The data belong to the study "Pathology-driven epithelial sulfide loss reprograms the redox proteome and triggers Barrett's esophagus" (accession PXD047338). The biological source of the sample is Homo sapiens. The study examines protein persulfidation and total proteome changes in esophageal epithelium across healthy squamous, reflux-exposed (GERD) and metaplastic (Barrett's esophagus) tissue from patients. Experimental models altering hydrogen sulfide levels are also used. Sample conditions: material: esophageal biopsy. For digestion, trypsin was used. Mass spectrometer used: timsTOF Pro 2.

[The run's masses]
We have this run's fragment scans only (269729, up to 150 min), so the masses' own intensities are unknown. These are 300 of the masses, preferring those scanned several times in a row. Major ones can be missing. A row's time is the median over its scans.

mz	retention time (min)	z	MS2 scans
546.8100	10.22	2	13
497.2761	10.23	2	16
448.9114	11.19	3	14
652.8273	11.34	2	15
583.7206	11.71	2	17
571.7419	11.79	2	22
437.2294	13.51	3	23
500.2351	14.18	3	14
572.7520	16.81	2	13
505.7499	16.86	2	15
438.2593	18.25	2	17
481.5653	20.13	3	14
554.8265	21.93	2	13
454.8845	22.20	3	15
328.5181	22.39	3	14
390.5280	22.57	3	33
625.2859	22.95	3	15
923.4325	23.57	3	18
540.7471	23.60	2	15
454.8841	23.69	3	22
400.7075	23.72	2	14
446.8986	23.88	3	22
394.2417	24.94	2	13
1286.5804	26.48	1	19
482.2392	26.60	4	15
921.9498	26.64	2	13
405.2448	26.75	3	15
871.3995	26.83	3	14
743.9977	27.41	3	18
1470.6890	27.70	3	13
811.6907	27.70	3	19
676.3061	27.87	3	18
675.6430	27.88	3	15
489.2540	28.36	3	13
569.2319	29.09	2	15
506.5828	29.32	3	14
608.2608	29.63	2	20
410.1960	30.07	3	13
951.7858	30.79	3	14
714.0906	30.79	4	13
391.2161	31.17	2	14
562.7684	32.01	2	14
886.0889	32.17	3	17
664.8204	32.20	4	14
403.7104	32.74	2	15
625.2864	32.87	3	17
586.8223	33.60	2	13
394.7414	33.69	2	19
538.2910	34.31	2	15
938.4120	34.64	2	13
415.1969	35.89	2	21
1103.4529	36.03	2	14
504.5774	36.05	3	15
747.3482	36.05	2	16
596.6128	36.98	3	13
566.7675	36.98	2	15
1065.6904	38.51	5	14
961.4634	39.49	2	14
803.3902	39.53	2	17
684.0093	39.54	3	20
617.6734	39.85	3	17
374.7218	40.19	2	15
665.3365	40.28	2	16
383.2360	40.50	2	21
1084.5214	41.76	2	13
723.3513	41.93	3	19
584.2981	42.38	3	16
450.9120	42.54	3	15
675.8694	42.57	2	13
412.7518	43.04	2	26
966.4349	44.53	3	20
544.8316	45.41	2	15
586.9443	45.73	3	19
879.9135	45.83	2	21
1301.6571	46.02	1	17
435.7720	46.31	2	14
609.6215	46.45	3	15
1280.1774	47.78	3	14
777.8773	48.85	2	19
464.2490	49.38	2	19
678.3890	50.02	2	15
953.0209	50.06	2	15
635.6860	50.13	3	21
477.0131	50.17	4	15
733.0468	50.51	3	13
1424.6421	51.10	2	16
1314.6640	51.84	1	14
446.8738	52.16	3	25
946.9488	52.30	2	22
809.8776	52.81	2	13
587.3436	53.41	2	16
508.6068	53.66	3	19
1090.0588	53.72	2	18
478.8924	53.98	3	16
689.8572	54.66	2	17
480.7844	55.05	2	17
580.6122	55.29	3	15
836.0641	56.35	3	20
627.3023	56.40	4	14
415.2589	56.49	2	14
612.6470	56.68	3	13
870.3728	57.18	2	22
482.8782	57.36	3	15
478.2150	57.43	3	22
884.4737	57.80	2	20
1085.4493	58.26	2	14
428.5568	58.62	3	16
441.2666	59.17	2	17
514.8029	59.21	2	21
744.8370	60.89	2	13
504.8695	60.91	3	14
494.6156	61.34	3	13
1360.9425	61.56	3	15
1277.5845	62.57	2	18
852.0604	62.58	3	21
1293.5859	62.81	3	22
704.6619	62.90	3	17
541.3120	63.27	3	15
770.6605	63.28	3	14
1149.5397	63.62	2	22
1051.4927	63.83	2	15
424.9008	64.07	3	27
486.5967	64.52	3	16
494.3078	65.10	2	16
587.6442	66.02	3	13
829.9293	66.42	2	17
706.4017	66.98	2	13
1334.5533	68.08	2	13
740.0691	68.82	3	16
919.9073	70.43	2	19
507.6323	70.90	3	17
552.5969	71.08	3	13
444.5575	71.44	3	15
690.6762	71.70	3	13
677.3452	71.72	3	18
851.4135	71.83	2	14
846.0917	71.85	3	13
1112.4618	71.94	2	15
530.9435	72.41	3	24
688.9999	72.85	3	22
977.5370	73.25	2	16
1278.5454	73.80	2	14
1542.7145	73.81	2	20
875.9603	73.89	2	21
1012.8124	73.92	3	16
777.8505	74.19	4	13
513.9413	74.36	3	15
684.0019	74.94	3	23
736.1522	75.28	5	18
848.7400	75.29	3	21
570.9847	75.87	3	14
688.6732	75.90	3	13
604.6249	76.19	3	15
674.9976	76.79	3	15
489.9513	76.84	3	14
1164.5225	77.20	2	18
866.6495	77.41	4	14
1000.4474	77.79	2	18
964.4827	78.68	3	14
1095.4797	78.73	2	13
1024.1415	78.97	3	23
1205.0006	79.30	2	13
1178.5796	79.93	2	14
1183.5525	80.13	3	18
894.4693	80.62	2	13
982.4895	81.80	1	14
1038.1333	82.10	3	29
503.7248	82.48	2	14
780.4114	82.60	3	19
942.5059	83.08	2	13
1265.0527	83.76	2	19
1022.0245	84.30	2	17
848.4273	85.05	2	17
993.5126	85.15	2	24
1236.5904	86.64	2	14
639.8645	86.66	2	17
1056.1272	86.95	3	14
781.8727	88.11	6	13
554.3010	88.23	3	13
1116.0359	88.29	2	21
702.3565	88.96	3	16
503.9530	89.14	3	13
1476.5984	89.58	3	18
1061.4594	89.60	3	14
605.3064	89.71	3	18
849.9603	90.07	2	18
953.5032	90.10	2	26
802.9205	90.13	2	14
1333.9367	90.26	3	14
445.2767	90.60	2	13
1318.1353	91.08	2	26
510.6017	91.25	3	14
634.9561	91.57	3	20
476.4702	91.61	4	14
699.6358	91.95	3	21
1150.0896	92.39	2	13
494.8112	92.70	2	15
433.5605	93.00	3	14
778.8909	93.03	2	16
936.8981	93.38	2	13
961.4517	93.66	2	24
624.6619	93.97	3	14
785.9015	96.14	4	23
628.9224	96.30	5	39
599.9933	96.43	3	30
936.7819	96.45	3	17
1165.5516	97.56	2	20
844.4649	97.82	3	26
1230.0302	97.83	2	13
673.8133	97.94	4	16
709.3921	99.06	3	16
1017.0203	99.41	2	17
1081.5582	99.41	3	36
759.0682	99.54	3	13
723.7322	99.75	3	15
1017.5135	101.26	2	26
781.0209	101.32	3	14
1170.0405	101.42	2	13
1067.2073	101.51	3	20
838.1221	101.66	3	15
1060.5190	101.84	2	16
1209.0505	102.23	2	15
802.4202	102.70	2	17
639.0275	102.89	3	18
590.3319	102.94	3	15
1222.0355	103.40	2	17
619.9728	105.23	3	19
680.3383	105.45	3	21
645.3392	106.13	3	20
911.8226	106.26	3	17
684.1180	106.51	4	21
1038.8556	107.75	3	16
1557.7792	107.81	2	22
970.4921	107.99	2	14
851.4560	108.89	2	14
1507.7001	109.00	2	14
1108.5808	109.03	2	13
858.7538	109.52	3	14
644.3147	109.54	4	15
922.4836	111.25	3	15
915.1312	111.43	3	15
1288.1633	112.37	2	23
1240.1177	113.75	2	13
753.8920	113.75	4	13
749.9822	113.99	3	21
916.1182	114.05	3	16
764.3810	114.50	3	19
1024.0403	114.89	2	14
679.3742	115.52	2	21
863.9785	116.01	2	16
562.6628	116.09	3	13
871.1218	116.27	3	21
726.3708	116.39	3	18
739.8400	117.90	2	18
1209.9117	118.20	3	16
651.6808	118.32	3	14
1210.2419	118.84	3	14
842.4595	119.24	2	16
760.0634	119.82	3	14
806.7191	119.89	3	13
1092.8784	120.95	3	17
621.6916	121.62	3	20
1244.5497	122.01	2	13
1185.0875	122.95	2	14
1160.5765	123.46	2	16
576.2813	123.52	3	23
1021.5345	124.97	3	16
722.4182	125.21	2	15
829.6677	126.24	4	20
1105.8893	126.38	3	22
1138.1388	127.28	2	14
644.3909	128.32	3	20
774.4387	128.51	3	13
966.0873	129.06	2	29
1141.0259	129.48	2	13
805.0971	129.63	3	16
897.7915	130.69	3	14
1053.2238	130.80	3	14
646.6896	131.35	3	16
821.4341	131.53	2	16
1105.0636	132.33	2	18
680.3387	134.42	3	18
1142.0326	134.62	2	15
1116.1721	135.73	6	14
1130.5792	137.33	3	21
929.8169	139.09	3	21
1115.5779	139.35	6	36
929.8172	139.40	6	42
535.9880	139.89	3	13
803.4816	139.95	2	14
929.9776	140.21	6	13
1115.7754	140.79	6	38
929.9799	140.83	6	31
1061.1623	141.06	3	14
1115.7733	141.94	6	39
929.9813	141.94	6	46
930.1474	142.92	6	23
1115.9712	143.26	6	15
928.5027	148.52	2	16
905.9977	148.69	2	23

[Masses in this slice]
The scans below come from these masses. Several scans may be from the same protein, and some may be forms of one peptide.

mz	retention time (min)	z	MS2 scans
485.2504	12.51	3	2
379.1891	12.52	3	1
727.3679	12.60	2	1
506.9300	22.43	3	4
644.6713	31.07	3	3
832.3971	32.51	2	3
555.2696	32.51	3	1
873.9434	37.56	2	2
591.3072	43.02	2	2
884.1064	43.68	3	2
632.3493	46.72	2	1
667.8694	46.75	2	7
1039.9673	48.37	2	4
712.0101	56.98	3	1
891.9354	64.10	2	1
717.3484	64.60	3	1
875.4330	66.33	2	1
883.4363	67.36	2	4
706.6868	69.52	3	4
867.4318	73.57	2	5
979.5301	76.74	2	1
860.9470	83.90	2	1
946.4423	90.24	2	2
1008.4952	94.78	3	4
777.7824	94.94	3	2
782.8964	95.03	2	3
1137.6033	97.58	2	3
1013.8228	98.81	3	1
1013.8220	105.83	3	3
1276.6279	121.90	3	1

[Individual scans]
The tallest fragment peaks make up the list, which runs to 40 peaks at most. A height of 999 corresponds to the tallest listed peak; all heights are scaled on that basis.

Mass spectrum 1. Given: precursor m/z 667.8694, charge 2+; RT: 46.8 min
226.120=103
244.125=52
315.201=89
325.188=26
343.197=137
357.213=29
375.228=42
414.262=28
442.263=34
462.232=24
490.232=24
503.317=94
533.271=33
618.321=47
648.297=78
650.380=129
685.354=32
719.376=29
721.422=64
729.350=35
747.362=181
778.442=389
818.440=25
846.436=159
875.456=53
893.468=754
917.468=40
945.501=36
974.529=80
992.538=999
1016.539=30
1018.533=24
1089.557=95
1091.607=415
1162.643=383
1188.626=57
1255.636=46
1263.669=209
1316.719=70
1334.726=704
Sequence: ATAVVDGAFKEVK (very strong)
Explained peaks: b3-H2O 226.120, b3 244.125, a4 315.201, b4-H2O 325.188, b4 343.197, y3-H2O 357.213, y3 375.228, b5 442.263, y4 503.317, y5 650.380, b8 685.354, y6 721.422, y7 778.442, y8-H2O 875.456, y8 893.468, y9-H2O 974.529, y9 992.538, b11 1089.557, y10 1091.607, y11 1162.643, b12 1188.626, parent 1334.726

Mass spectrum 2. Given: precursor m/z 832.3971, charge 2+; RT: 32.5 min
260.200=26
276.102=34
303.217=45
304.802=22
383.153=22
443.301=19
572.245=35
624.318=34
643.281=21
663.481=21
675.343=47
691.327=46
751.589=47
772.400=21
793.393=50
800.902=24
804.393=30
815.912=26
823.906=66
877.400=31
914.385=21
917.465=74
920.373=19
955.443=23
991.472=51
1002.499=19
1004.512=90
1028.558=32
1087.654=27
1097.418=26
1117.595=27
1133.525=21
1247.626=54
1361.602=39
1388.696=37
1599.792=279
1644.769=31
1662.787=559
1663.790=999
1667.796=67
Sequence: M(+15.99)QAAEISLEEKDQR (strong)
Explained peaks: b2 276.102, b6-NH3 643.281, y5 675.343, y6 804.393, y7 917.465, y8 1004.512, y9 1117.595, b12 1361.602, y12 1388.696, parent 1663.790

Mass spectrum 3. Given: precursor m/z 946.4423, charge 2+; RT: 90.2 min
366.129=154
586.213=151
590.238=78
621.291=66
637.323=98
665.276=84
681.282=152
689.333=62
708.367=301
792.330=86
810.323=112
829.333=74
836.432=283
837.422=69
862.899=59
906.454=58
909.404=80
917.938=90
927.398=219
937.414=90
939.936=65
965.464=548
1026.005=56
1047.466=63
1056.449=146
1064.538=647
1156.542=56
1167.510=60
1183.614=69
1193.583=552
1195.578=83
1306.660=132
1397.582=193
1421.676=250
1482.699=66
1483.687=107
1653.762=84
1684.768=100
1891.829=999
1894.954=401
Sequence: GYSYDLEVEQAYDLAR (very strong)
Explained peaks: internal SYD 366.129, b5 586.213, y5 637.323, b6-H2O 681.282, y6 708.367, b7-H2O 810.323, y7 836.432, b8-H2O 909.404, y15²⁺ 917.938, b8 927.398, y8 965.464, b9 1056.449, y9 1064.538, y10 1193.583, y11 1306.660, y12 1421.676, y14-H2O 1653.762

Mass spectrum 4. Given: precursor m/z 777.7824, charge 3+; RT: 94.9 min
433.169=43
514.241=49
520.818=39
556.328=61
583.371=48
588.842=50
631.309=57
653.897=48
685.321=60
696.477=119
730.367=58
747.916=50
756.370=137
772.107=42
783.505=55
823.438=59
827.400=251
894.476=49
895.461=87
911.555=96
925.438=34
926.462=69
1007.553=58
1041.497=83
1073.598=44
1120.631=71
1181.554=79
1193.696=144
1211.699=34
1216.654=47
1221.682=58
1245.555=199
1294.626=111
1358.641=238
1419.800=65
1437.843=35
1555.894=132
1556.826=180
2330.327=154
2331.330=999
Sequence: RLVTLISQQATLLASNEAFKK (strong)
Explained peaks: b12-H2O²⁺ 653.897, b6 696.477, parent-NH3³⁺ 772.107, b7 783.505, y7 823.438, y8 894.476, b8 911.555, y9 1007.553, y10 1120.631, b11-H2O 1193.696, b11 1211.699, y11 1221.682, parent 2331.330

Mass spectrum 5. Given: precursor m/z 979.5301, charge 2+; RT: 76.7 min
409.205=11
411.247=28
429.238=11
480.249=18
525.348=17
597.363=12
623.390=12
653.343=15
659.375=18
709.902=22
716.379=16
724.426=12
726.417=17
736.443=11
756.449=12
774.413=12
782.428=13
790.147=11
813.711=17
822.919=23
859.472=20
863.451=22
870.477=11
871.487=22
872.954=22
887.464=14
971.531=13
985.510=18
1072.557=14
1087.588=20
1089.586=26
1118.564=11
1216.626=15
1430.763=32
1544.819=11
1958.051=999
Sequence: TLVDVTLENSNIKDQIR (strong)
Explained peaks: b4 429.238, y5 659.375, b7-H2O 724.426, y14²⁺ 822.919, y15-H2O²⁺ 863.451, b8 871.487, b9 985.510, b10 1072.557, y9 1087.588, y10 1216.626, y12 1430.763, parent 1958.051

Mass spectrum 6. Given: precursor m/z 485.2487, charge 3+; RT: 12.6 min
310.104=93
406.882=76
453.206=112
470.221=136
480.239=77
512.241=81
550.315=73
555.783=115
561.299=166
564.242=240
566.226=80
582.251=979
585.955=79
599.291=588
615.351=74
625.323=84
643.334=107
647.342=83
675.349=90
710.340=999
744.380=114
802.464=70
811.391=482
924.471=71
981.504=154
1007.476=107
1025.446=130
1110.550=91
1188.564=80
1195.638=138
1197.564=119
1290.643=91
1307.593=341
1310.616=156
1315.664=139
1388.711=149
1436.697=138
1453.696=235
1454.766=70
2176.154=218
Sequence: KQSEGLTKEYDR (very strong)
Explained peaks: y3 453.206, b5-H2O 512.241, y9²⁺ 555.783, y4-H2O 564.242, y4 582.251, y10²⁺ 599.291, b6-H2O 625.323, b6 643.334, y5 710.340, b7 744.380, y6 811.391, y7 924.471, y8 981.504, y9 1110.550, y10 1197.564, y11-H2O 1307.593

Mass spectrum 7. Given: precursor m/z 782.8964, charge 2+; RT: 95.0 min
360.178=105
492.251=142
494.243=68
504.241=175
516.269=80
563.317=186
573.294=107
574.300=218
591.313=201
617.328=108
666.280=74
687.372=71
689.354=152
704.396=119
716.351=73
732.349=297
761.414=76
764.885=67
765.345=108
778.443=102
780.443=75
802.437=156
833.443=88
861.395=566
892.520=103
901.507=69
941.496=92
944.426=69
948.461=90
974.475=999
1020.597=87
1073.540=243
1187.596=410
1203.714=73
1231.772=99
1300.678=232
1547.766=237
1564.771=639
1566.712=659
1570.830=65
Sequence: YTLNVLEDLGDGQK (very strong)
Explained peaks: b4 492.251, y5 504.241, a5 563.317, b5-H2O 573.294, b5 591.313, y6 617.328, b6-NH3 687.372, b6 704.396, y7 732.349, b7 833.443, y8 861.395, b8 948.461, y9 974.475, y10 1073.540, y11 1187.596, y12 1300.678

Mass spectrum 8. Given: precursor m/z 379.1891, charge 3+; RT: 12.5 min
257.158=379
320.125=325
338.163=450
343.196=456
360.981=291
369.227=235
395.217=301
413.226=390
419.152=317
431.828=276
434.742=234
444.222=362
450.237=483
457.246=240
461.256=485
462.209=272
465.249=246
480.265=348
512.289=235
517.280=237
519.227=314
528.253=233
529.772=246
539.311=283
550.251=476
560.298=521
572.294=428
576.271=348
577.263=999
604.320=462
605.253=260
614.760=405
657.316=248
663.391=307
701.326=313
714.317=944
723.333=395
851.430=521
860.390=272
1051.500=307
Sequence: FHKFDADQK (strong)
Explained peaks: b5²⁺ 338.163, b3-H2O 395.217, b3 413.226, b4 560.298, y5 576.271, b5-H2O 657.316, y6 723.333, y7 851.430

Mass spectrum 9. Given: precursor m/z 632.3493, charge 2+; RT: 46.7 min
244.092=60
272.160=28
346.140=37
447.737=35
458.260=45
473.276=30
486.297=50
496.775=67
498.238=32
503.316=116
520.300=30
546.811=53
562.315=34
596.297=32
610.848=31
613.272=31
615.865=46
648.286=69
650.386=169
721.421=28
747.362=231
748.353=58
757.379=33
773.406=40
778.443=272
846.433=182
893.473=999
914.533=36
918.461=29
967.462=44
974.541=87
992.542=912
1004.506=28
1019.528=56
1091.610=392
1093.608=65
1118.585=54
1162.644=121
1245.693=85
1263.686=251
Against scan 1, the neutral mass is about 71.04 Da lighter. The peaks in common include that scan's y4, y5, y6, y7, y8, y9, y10 and y11. Moved by the same mass: scan 1's b4 to 272.160 (b3 here).
Sequence: TAVVDGAFKEVK (very strong)
Explained peaks: internal DGA 244.092, b3 272.160, y4-NH3 486.297, y9²⁺ 496.775, y4 503.316, b7-H2O 596.297, y5 650.386, y6 721.421, y7 778.443, y8 893.473, y9-H2O 974.541, y9 992.542, y10 1091.610, y11 1162.644, parent 1263.686

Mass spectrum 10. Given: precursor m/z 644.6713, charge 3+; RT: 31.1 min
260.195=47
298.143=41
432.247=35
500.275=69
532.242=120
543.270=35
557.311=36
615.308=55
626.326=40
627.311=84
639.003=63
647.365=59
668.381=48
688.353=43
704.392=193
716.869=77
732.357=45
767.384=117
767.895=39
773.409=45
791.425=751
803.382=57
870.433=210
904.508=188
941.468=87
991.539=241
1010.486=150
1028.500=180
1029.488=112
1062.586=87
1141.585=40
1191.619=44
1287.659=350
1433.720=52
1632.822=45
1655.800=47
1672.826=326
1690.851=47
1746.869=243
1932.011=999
Sequence: GKGGVTGSPEASISGSKGDLK (very strong)
Explained peaks: y2 260.195, y4 432.247, b6 500.275, b7 557.311, b8-H2O 626.326, b8-NH3 627.311, parent-NH3³⁺ 639.003, y6 647.365, y14²⁺ 688.353, y7 704.392, y15²⁺ 716.869, y16²⁺ 767.384, y8-H2O 773.409, y8 791.425, b10 870.433, y9 904.508, b11 941.468, y10 991.539, b12-H2O 1010.486, b12 1028.500, y11 1062.586, b13 1141.585, y12 1191.619, y17 1632.822, b19-NH3 1655.800, b19 1672.826, y19 1746.869, parent 1932.011

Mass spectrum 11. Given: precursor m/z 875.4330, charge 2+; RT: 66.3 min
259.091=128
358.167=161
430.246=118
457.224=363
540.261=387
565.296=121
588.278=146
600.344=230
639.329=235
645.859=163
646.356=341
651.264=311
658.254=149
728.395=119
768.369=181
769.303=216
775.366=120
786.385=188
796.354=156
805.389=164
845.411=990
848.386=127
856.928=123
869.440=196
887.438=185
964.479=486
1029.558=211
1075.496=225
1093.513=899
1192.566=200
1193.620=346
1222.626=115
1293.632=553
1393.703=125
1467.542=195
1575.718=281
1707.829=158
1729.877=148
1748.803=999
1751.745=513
Sequence: EEVVTVETW(+15.99)QEGSLK (weak)
Explained peaks: b2 259.091, b3 358.167, b4 457.224, b5-H2O 540.261, y10-NH3²⁺ 588.278, b6-H2O 639.329, b7-H2O 768.369, b7 786.385, y7-H2O 845.411, b8-H2O 869.440, b8 887.438, y8 964.479, y9-H2O 1075.496, y9 1093.513, y10 1192.566, y11 1293.632

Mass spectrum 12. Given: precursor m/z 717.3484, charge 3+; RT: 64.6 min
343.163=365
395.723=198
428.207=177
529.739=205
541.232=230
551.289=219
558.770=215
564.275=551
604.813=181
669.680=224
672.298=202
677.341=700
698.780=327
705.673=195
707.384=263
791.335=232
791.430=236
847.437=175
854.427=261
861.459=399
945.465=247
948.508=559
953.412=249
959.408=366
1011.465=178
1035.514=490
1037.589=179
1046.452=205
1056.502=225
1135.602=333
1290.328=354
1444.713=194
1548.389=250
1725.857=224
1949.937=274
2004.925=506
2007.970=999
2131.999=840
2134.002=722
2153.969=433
Sequence: GSGGEW(+31.99)KGPQVSSALNLDTSK (very weak)
Explained peaks: internal NLD 343.163, y7²⁺ 395.723, b14-NH3²⁺ 672.298, y6 677.341, b8 791.335, y8 861.459, y9 948.508, y10 1035.514

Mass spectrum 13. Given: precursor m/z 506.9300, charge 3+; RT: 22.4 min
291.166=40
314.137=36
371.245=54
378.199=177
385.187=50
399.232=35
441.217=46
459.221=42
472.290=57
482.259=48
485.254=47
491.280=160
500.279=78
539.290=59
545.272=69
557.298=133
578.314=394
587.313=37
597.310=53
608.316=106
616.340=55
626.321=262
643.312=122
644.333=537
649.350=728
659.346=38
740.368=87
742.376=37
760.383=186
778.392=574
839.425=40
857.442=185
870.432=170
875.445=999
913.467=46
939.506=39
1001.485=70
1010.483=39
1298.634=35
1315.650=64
Compared with scan 10, this peptide measures about 413.22 Da lighter. Shared peaks include that scan's b6, b7 and b10. Moved by the same mass: that scan's y7 to 291.166 (y3 here), y8 to 378.199 (y4 here), y9 to 491.280 (y5 here), y10 to 578.314 (y6 here), y11 to 649.350 (y7 here).
Sequence: GKGGVTGSPEASISGSK (very strong)
Explained peaks: y3 291.166, y4 378.199, b5 399.232, a6 472.290, y5 491.280, b6 500.279, b7-H2O 539.290, b7 557.298, y6 578.314, a8 616.340, b8-H2O 626.321, b15²⁺ 643.312, b8 644.333, y7 649.350, y8-H2O 760.383, y8 778.392, y9-H2O 857.442, b10 870.432, y9 875.445, y11-H2O 1001.485, b12-H2O 1010.483, y15-H2O 1315.650

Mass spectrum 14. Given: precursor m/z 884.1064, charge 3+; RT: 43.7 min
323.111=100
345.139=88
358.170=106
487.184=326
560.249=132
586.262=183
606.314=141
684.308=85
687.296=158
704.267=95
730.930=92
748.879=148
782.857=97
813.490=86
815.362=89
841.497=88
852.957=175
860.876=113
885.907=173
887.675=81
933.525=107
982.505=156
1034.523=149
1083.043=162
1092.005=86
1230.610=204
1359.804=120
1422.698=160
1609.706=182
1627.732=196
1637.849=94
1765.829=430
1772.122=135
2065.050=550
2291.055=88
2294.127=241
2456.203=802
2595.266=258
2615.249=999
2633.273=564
Sequence: GHYEVTGSDDETGKLQGSGVSLASKK (strong)
Explained peaks: b4 487.184, b5 586.262, b6 687.296, y15²⁺ 730.930, y17²⁺ 852.957, y10 933.525, y20²⁺ 982.505, y14 1359.804, y21 2065.050, y24 2456.203

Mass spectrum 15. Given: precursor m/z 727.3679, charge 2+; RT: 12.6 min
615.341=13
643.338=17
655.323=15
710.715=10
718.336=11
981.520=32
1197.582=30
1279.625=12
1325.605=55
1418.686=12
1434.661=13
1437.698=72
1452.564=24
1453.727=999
Sequence: KQSEGLTKEYDR (strong)
Explained peaks: b6 643.338, y10 1197.582, b11 1279.625, parent 1453.727

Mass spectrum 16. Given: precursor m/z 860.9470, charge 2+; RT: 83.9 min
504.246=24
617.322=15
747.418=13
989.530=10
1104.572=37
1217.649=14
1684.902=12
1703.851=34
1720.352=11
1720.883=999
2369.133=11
Against scan 7, this peptide measures about 156.10 Da heavier. Shared peaks include scan 7's y5 and y6. Moved by the same mass: scan 7's b5 to 747.418 (b6 here), b7 to 989.530 (b8 here), b8 to 1104.572 (b9 here).
Sequence: RYTLNVLEDLGDGQK (strong)
Explained peaks: y5 504.246, y6 617.322, b6 747.418, b8 989.530, b9 1104.572, b10 1217.649, parent 1720.883

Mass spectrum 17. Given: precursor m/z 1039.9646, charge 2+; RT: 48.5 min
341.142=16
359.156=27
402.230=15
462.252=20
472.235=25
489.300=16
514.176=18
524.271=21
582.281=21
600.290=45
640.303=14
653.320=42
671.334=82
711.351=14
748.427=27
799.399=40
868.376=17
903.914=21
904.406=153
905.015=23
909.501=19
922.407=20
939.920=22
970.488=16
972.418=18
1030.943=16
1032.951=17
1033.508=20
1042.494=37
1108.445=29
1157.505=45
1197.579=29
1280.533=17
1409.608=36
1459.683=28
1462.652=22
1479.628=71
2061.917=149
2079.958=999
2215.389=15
Sequence: AEASIQAGAGDGEW(+15.99)EESEVK (weak)
Explained peaks: b4-H2O 341.142, b4 359.156, y4 462.252, b5 472.235, b6-H2O 582.281, b6 600.290, b7-H2O 653.320, b7 671.334, b9 799.399, y17²⁺ 904.406, y7 922.407, y18²⁺ 939.920, parent-H2O²⁺ 1030.943, b13 1157.505, y11 1280.533, y14 1479.628

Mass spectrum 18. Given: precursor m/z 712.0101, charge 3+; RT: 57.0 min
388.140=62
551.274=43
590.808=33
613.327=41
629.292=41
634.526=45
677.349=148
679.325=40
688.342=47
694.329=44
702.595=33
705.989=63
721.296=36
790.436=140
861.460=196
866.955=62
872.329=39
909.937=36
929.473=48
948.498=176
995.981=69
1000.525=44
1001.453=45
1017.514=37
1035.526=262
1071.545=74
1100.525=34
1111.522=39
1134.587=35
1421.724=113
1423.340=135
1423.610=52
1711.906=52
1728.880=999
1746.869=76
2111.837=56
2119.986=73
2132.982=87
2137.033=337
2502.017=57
Sequence: GSGGEWKGP(+15.99)QVSSALNLDTSK (very weak); GSGGEW(+15.99)KGPQVSSALNLDTSK (very weak)
Explained peaks (top candidate): b5 388.140, y6 677.349, y13²⁺ 688.342, y7 790.436, y8 861.460, y17-H2O²⁺ 929.473, y9 948.498, y10-H2O 1017.514, y10 1035.526, y11 1134.587, y16-H2O 1728.880, y16 1746.869

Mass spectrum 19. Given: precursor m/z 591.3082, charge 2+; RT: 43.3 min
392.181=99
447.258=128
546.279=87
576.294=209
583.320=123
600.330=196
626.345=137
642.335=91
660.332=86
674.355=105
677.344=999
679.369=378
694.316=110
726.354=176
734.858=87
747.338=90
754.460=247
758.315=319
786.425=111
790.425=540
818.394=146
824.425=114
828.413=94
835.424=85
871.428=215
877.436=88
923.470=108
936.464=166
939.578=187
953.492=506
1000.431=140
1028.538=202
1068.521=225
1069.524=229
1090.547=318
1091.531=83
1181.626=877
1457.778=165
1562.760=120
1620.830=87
Sequence: LDYLTETQAK (very strong)
Explained peaks: b3 392.181, y4 447.258, y5 576.294, y6 677.344, y7 790.425, b7-H2O 818.394, y8-NH3 936.464, y8 953.492, y9 1068.521, y9 iso1 1069.524

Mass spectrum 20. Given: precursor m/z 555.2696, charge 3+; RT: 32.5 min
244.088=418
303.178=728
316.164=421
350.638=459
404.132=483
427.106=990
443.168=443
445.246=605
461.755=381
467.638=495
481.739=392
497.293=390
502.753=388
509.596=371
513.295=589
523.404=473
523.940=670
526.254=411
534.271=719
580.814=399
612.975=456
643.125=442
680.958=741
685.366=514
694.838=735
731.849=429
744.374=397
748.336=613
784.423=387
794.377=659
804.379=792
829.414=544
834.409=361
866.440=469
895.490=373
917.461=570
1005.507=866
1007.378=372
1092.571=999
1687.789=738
Sequence: M(+15.99)QAAEISLEEKDQR (strong)
Explained peaks: y2 303.178, y8²⁺ 502.753, y6 804.379, y7 917.461

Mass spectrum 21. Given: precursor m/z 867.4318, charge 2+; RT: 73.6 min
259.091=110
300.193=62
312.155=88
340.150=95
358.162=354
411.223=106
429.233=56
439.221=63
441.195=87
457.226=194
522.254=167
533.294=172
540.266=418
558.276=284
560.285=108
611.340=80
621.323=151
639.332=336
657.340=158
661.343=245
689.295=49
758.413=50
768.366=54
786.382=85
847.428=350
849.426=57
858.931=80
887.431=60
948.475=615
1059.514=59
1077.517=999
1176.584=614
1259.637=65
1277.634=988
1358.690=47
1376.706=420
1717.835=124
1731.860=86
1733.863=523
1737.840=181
Sequence: EEVVTVETWQEGSLK (very strong)
Explained peaks: b2 259.091, internal VVT 300.193, b3-H2O 340.150, b3 358.162, a4 429.233, b4-H2O 439.221, b4 457.226, y5 533.294, b5-H2O 540.266, b5 558.276, b6 657.340, y6 661.343, b7-H2O 768.366, b7 786.382, y7 847.428, parent-NH3²⁺ 858.931, b8 887.431, y8 948.475, y9-H2O 1059.514, y9 1077.517, y10 1176.584, y11-H2O 1259.637, y11 1277.634, y12-H2O 1358.690, y12 1376.706, parent 1733.863

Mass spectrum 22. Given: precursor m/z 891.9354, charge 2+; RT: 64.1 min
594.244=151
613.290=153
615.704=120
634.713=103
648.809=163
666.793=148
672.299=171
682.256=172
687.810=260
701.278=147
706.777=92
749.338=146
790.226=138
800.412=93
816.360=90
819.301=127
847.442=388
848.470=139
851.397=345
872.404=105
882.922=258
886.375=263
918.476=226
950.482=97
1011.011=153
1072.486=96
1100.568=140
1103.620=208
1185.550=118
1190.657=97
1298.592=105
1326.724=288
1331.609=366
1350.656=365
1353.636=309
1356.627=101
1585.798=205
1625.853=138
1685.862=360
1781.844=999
Sequence: FNAM(+15.99)NSALASDSIGLQK (weak)
Explained peaks: b5 594.244, y8 847.442, parent-H2O²⁺ 882.922, y9 918.476

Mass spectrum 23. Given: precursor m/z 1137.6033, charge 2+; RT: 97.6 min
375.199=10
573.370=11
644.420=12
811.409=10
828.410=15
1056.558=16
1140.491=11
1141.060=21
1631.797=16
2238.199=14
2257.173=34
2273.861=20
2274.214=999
Sequence: LKAFLASPEYVNLPINGN(+0.98)GKQ (very weak); LKAFLASPEYVNLPIN(+0.98)GNGKQ (very weak)
Explained peaks (top candidate): b5 573.370, b6 644.420, y8-NH3 811.409, y8 828.410, parent 2274.214

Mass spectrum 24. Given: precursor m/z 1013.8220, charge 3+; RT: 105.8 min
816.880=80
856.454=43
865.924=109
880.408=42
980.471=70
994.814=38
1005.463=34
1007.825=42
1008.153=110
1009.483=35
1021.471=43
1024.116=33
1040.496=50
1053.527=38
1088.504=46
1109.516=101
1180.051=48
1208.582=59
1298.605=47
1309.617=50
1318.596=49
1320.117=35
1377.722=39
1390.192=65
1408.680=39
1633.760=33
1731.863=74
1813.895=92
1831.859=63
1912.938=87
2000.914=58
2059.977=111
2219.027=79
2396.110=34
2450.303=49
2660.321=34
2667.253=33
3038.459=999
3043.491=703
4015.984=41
Sequence: M(+15.99)LLADQGQSWKEEVVTVETW(+31.99)QEGSLK (very weak)
Explained peaks: b15²⁺ 865.924, y8 980.471, parent-H2O³⁺ 1007.825, parent-NH3³⁺ 1008.153, b18-H2O²⁺ 1021.471, y17²⁺ 1040.496, y9 1109.516, y10 1208.582, y11 1309.617, b22²⁺ 1318.596, y24²⁺ 1390.192, y12 1408.680, b16-H2O 1813.895, b16 1831.859, b17-H2O 1912.938, b18 2059.977

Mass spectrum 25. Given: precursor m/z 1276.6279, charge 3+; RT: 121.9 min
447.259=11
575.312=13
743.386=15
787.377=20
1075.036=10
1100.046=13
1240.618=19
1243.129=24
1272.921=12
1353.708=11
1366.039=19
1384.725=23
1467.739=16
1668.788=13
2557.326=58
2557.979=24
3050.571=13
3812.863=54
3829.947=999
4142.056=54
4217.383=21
Sequence: NHVVDISES(+79.97)GLITIAGGKWTTYRSMAEDTINAAVK (very weak); NHVVDISESGLIT(+79.97)IAGGKWTTYRSMAEDTINAAVK (very weak); NHVVDIS(+79.97)ESGLITIAGGKWTTYRSMAEDTINAAVK (very weak)
Explained peaks (top candidate): y20²⁺ 1100.046, y27²⁺ 1467.739, b16-H2O 1668.788

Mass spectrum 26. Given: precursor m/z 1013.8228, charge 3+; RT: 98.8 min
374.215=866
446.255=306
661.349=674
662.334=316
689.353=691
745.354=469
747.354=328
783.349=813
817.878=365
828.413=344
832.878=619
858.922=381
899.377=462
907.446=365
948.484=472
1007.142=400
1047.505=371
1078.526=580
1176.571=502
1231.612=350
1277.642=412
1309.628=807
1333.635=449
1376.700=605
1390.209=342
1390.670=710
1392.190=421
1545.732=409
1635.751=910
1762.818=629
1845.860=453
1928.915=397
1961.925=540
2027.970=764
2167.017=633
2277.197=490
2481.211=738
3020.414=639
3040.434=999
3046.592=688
Sequence: M(+15.99)LLADQGQSW(+31.99)KEEVVTVETWQEGSLK (very weak)
Explained peaks: b3 374.215, y6 661.349, b7 745.354, y15-NH3²⁺ 858.922, y8 948.484, y10 1176.571, y21-H2O²⁺ 1231.612, y11 1277.642, b22-H2O²⁺ 1309.628, y23²⁺ 1333.635, y12 1376.700, b15 1762.818, b16-H2O 1845.860, y18 2167.017

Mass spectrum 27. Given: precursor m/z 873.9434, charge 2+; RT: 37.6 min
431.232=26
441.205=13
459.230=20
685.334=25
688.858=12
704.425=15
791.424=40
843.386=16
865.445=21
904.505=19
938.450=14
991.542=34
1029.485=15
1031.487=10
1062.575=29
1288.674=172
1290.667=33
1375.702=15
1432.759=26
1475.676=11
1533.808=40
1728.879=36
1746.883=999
Against scan 10, this peptide measures about 185.12 Da lighter. Shared peaks include that scan's y8, y9, y10 and y11. Moved by the same mass: scan 10's b12 to 843.386 (b10 here).
Sequence: GGVTGSPEASISGSKGDLK (strong)
Explained peaks: b6-H2O 441.205, y8 791.424, b10 843.386, y9 904.505, b11-H2O 938.450, y10 991.542, y11 1062.575, y13 1288.674, y14 1375.702, parent 1746.883

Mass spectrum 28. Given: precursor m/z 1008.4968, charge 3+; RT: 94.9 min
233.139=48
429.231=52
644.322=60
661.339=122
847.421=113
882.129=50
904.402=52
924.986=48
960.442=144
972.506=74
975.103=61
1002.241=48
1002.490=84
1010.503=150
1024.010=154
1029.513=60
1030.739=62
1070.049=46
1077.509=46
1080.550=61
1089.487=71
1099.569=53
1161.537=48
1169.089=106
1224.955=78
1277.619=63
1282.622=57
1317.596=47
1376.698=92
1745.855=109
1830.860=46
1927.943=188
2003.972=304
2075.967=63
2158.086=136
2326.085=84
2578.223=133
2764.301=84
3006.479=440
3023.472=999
Sequence: M(+15.99)LLADQGQSW(+15.99)KEEVVTVETWQEGSLK (very weak)
Explained peaks: internal EVVT 429.231, y6-NH3 644.322, y6 661.339, y7 847.421, b9 960.442, parent-H2O³⁺ 1002.490, y17-NH3²⁺ 1024.010, y9 1077.509, y11 1277.619, y12 1376.698, b16-NH3 1830.860, b18 2075.967, b24 2764.301

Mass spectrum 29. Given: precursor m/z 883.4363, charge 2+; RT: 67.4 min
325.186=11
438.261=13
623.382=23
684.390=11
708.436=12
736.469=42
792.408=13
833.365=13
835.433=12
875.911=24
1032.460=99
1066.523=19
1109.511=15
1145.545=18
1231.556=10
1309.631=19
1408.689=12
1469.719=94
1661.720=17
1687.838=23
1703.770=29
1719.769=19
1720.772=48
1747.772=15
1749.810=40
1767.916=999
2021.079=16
Sequence: not identified

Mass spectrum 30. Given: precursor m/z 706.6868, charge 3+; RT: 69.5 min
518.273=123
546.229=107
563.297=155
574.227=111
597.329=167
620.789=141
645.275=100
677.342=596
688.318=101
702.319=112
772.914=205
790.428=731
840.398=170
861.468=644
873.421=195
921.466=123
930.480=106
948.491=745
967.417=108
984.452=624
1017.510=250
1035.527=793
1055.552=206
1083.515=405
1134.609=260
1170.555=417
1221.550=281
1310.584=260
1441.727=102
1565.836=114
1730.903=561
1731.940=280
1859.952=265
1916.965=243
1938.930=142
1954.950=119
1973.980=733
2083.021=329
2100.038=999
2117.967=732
Sequence: GSGGEWKGPQVSSALNLDTSK (very strong)
Explained peaks: y10²⁺ 518.273, a6 546.229, y5 563.297, b6 574.227, b13-NH3²⁺ 620.789, y6 677.342, b7 702.319, y15²⁺ 772.914, y7 790.428, y8 861.468, y17-H2O²⁺ 921.466, y17²⁺ 930.480, y9 948.491, b10-NH3 967.417, b10 984.452, y10-H2O 1017.510, y10 1035.527, b11 1083.515, y11 1134.609, b12 1170.555, b15 1441.727, y16 1730.903, y17 1859.952, y18 1916.965, b20-NH3 1954.950, y19 1973.980

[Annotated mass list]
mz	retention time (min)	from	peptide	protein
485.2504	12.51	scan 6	KQSEGLTKEYDR	BCAP31
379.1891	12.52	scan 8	FHKFDADQK	GPD2
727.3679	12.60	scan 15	KQSEGLTKEYDR	BCAP31
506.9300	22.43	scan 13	GKGGVTGSPEASISGSK	AHNAK
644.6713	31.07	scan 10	GKGGVTGSPEASISGSKGDLK	AHNAK
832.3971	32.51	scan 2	M(+15.99)QAAEISLEEKDQR	MYZAP
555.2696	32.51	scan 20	M(+15.99)QAAEISLEEKDQR	MYZAP
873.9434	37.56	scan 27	GGVTGSPEASISGSKGDLK	AHNAK
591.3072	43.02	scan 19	LDYLTETQAK	MYZAP
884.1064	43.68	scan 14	GHYEVTGSDDETGKLQGSGVSLASKK	AHNAK
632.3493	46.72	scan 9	TAVVDGAFKEVK	PRDX2
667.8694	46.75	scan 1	ATAVVDGAFKEVK	PRDX2
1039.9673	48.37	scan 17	AEASIQAGAGDGEW(+15.99)EESEVK (only a guess)	AHNAK, if the peptide is right
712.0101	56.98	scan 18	GSGGEWKGP(+15.99)QVSSALNLDTSK (only a guess)	AHNAK, if the peptide is right
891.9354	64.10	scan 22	FNAM(+15.99)NSALASDSIGLQK (uncertain)	MYZAP, if the peptide is right
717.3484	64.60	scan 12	GSGGEW(+31.99)KGPQVSSALNLDTSK (only a guess)	AHNAK, if the peptide is right
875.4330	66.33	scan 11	EEVVTVETW(+15.99)QEGSLK (uncertain)	GSTP1, if the peptide is right
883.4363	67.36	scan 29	unknown	-
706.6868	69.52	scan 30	GSGGEWKGPQVSSALNLDTSK	AHNAK
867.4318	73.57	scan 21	EEVVTVETWQEGSLK	GSTP1
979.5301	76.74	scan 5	TLVDVTLENSNIKDQIR	MYZAP
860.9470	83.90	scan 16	RYTLNVLEDLGDGQK	PLS3
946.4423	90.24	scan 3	GYSYDLEVEQAYDLAR	PSMB5
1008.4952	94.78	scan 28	M(+15.99)LLADQGQSW(+15.99)KEEVVTVETWQEGSLK (only a guess)	GSTP1, if the peptide is right
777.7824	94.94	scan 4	RLVTLISQQATLLASNEAFKK	BCAP31
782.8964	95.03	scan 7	YTLNVLEDLGDGQK	PLS3
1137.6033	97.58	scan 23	LKAFLASPEYVNLPINGN(+0.98)GKQ (only a guess)	GSTP1, if the peptide is right
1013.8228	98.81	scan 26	M(+15.99)LLADQGQSW(+31.99)KEEVVTVETWQEGSLK (only a guess)	GSTP1, if the peptide is right
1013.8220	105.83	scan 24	M(+15.99)LLADQGQSWKEEVVTVETW(+31.99)QEGSLK (only a guess)	GSTP1, if the peptide is right
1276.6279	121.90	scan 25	NHVVDISES(+79.97)GLITIAGGKWTTYRSMAEDTINAAVK (only a guess)	GPD2, if the peptide is right

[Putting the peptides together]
- Scans 1 and 9: 2 peptides of Peroxiredoxin-2 (PRDX2, P32119). These scans cover residues 17-29 of its 198 residues.
- Scans 2, 5, 19 and 20: 3 peptides of Myocardial zonula adherens protein (MYZAP, P0CAP1). These scans cover residues 177-193, 285-298 and 409-418 of its 466 residues. Scan 22 may belong here too.
- Scans 4, 6 and 15: 2 peptides of B-cell receptor-associated protein 31 (BCAP31, P51572). These scans cover residues 118-138 and 214-225 of its 246 residues.
- Scans 7 and 16: 2 peptides of Plastin-3 (PLS3, P13797). These scans cover residues 504-518 of its 630 residues.
- Scans 10, 13, 14, 27 and 30: 5 peptides of Neuroblast differentiation-associated protein AHNAK (AHNAK, Q09666). These scans cover residues 5592-5612, 5724-5744 and 5834-5859 of its 5890 residues. Scans 12, 17 and 18 may belong here too.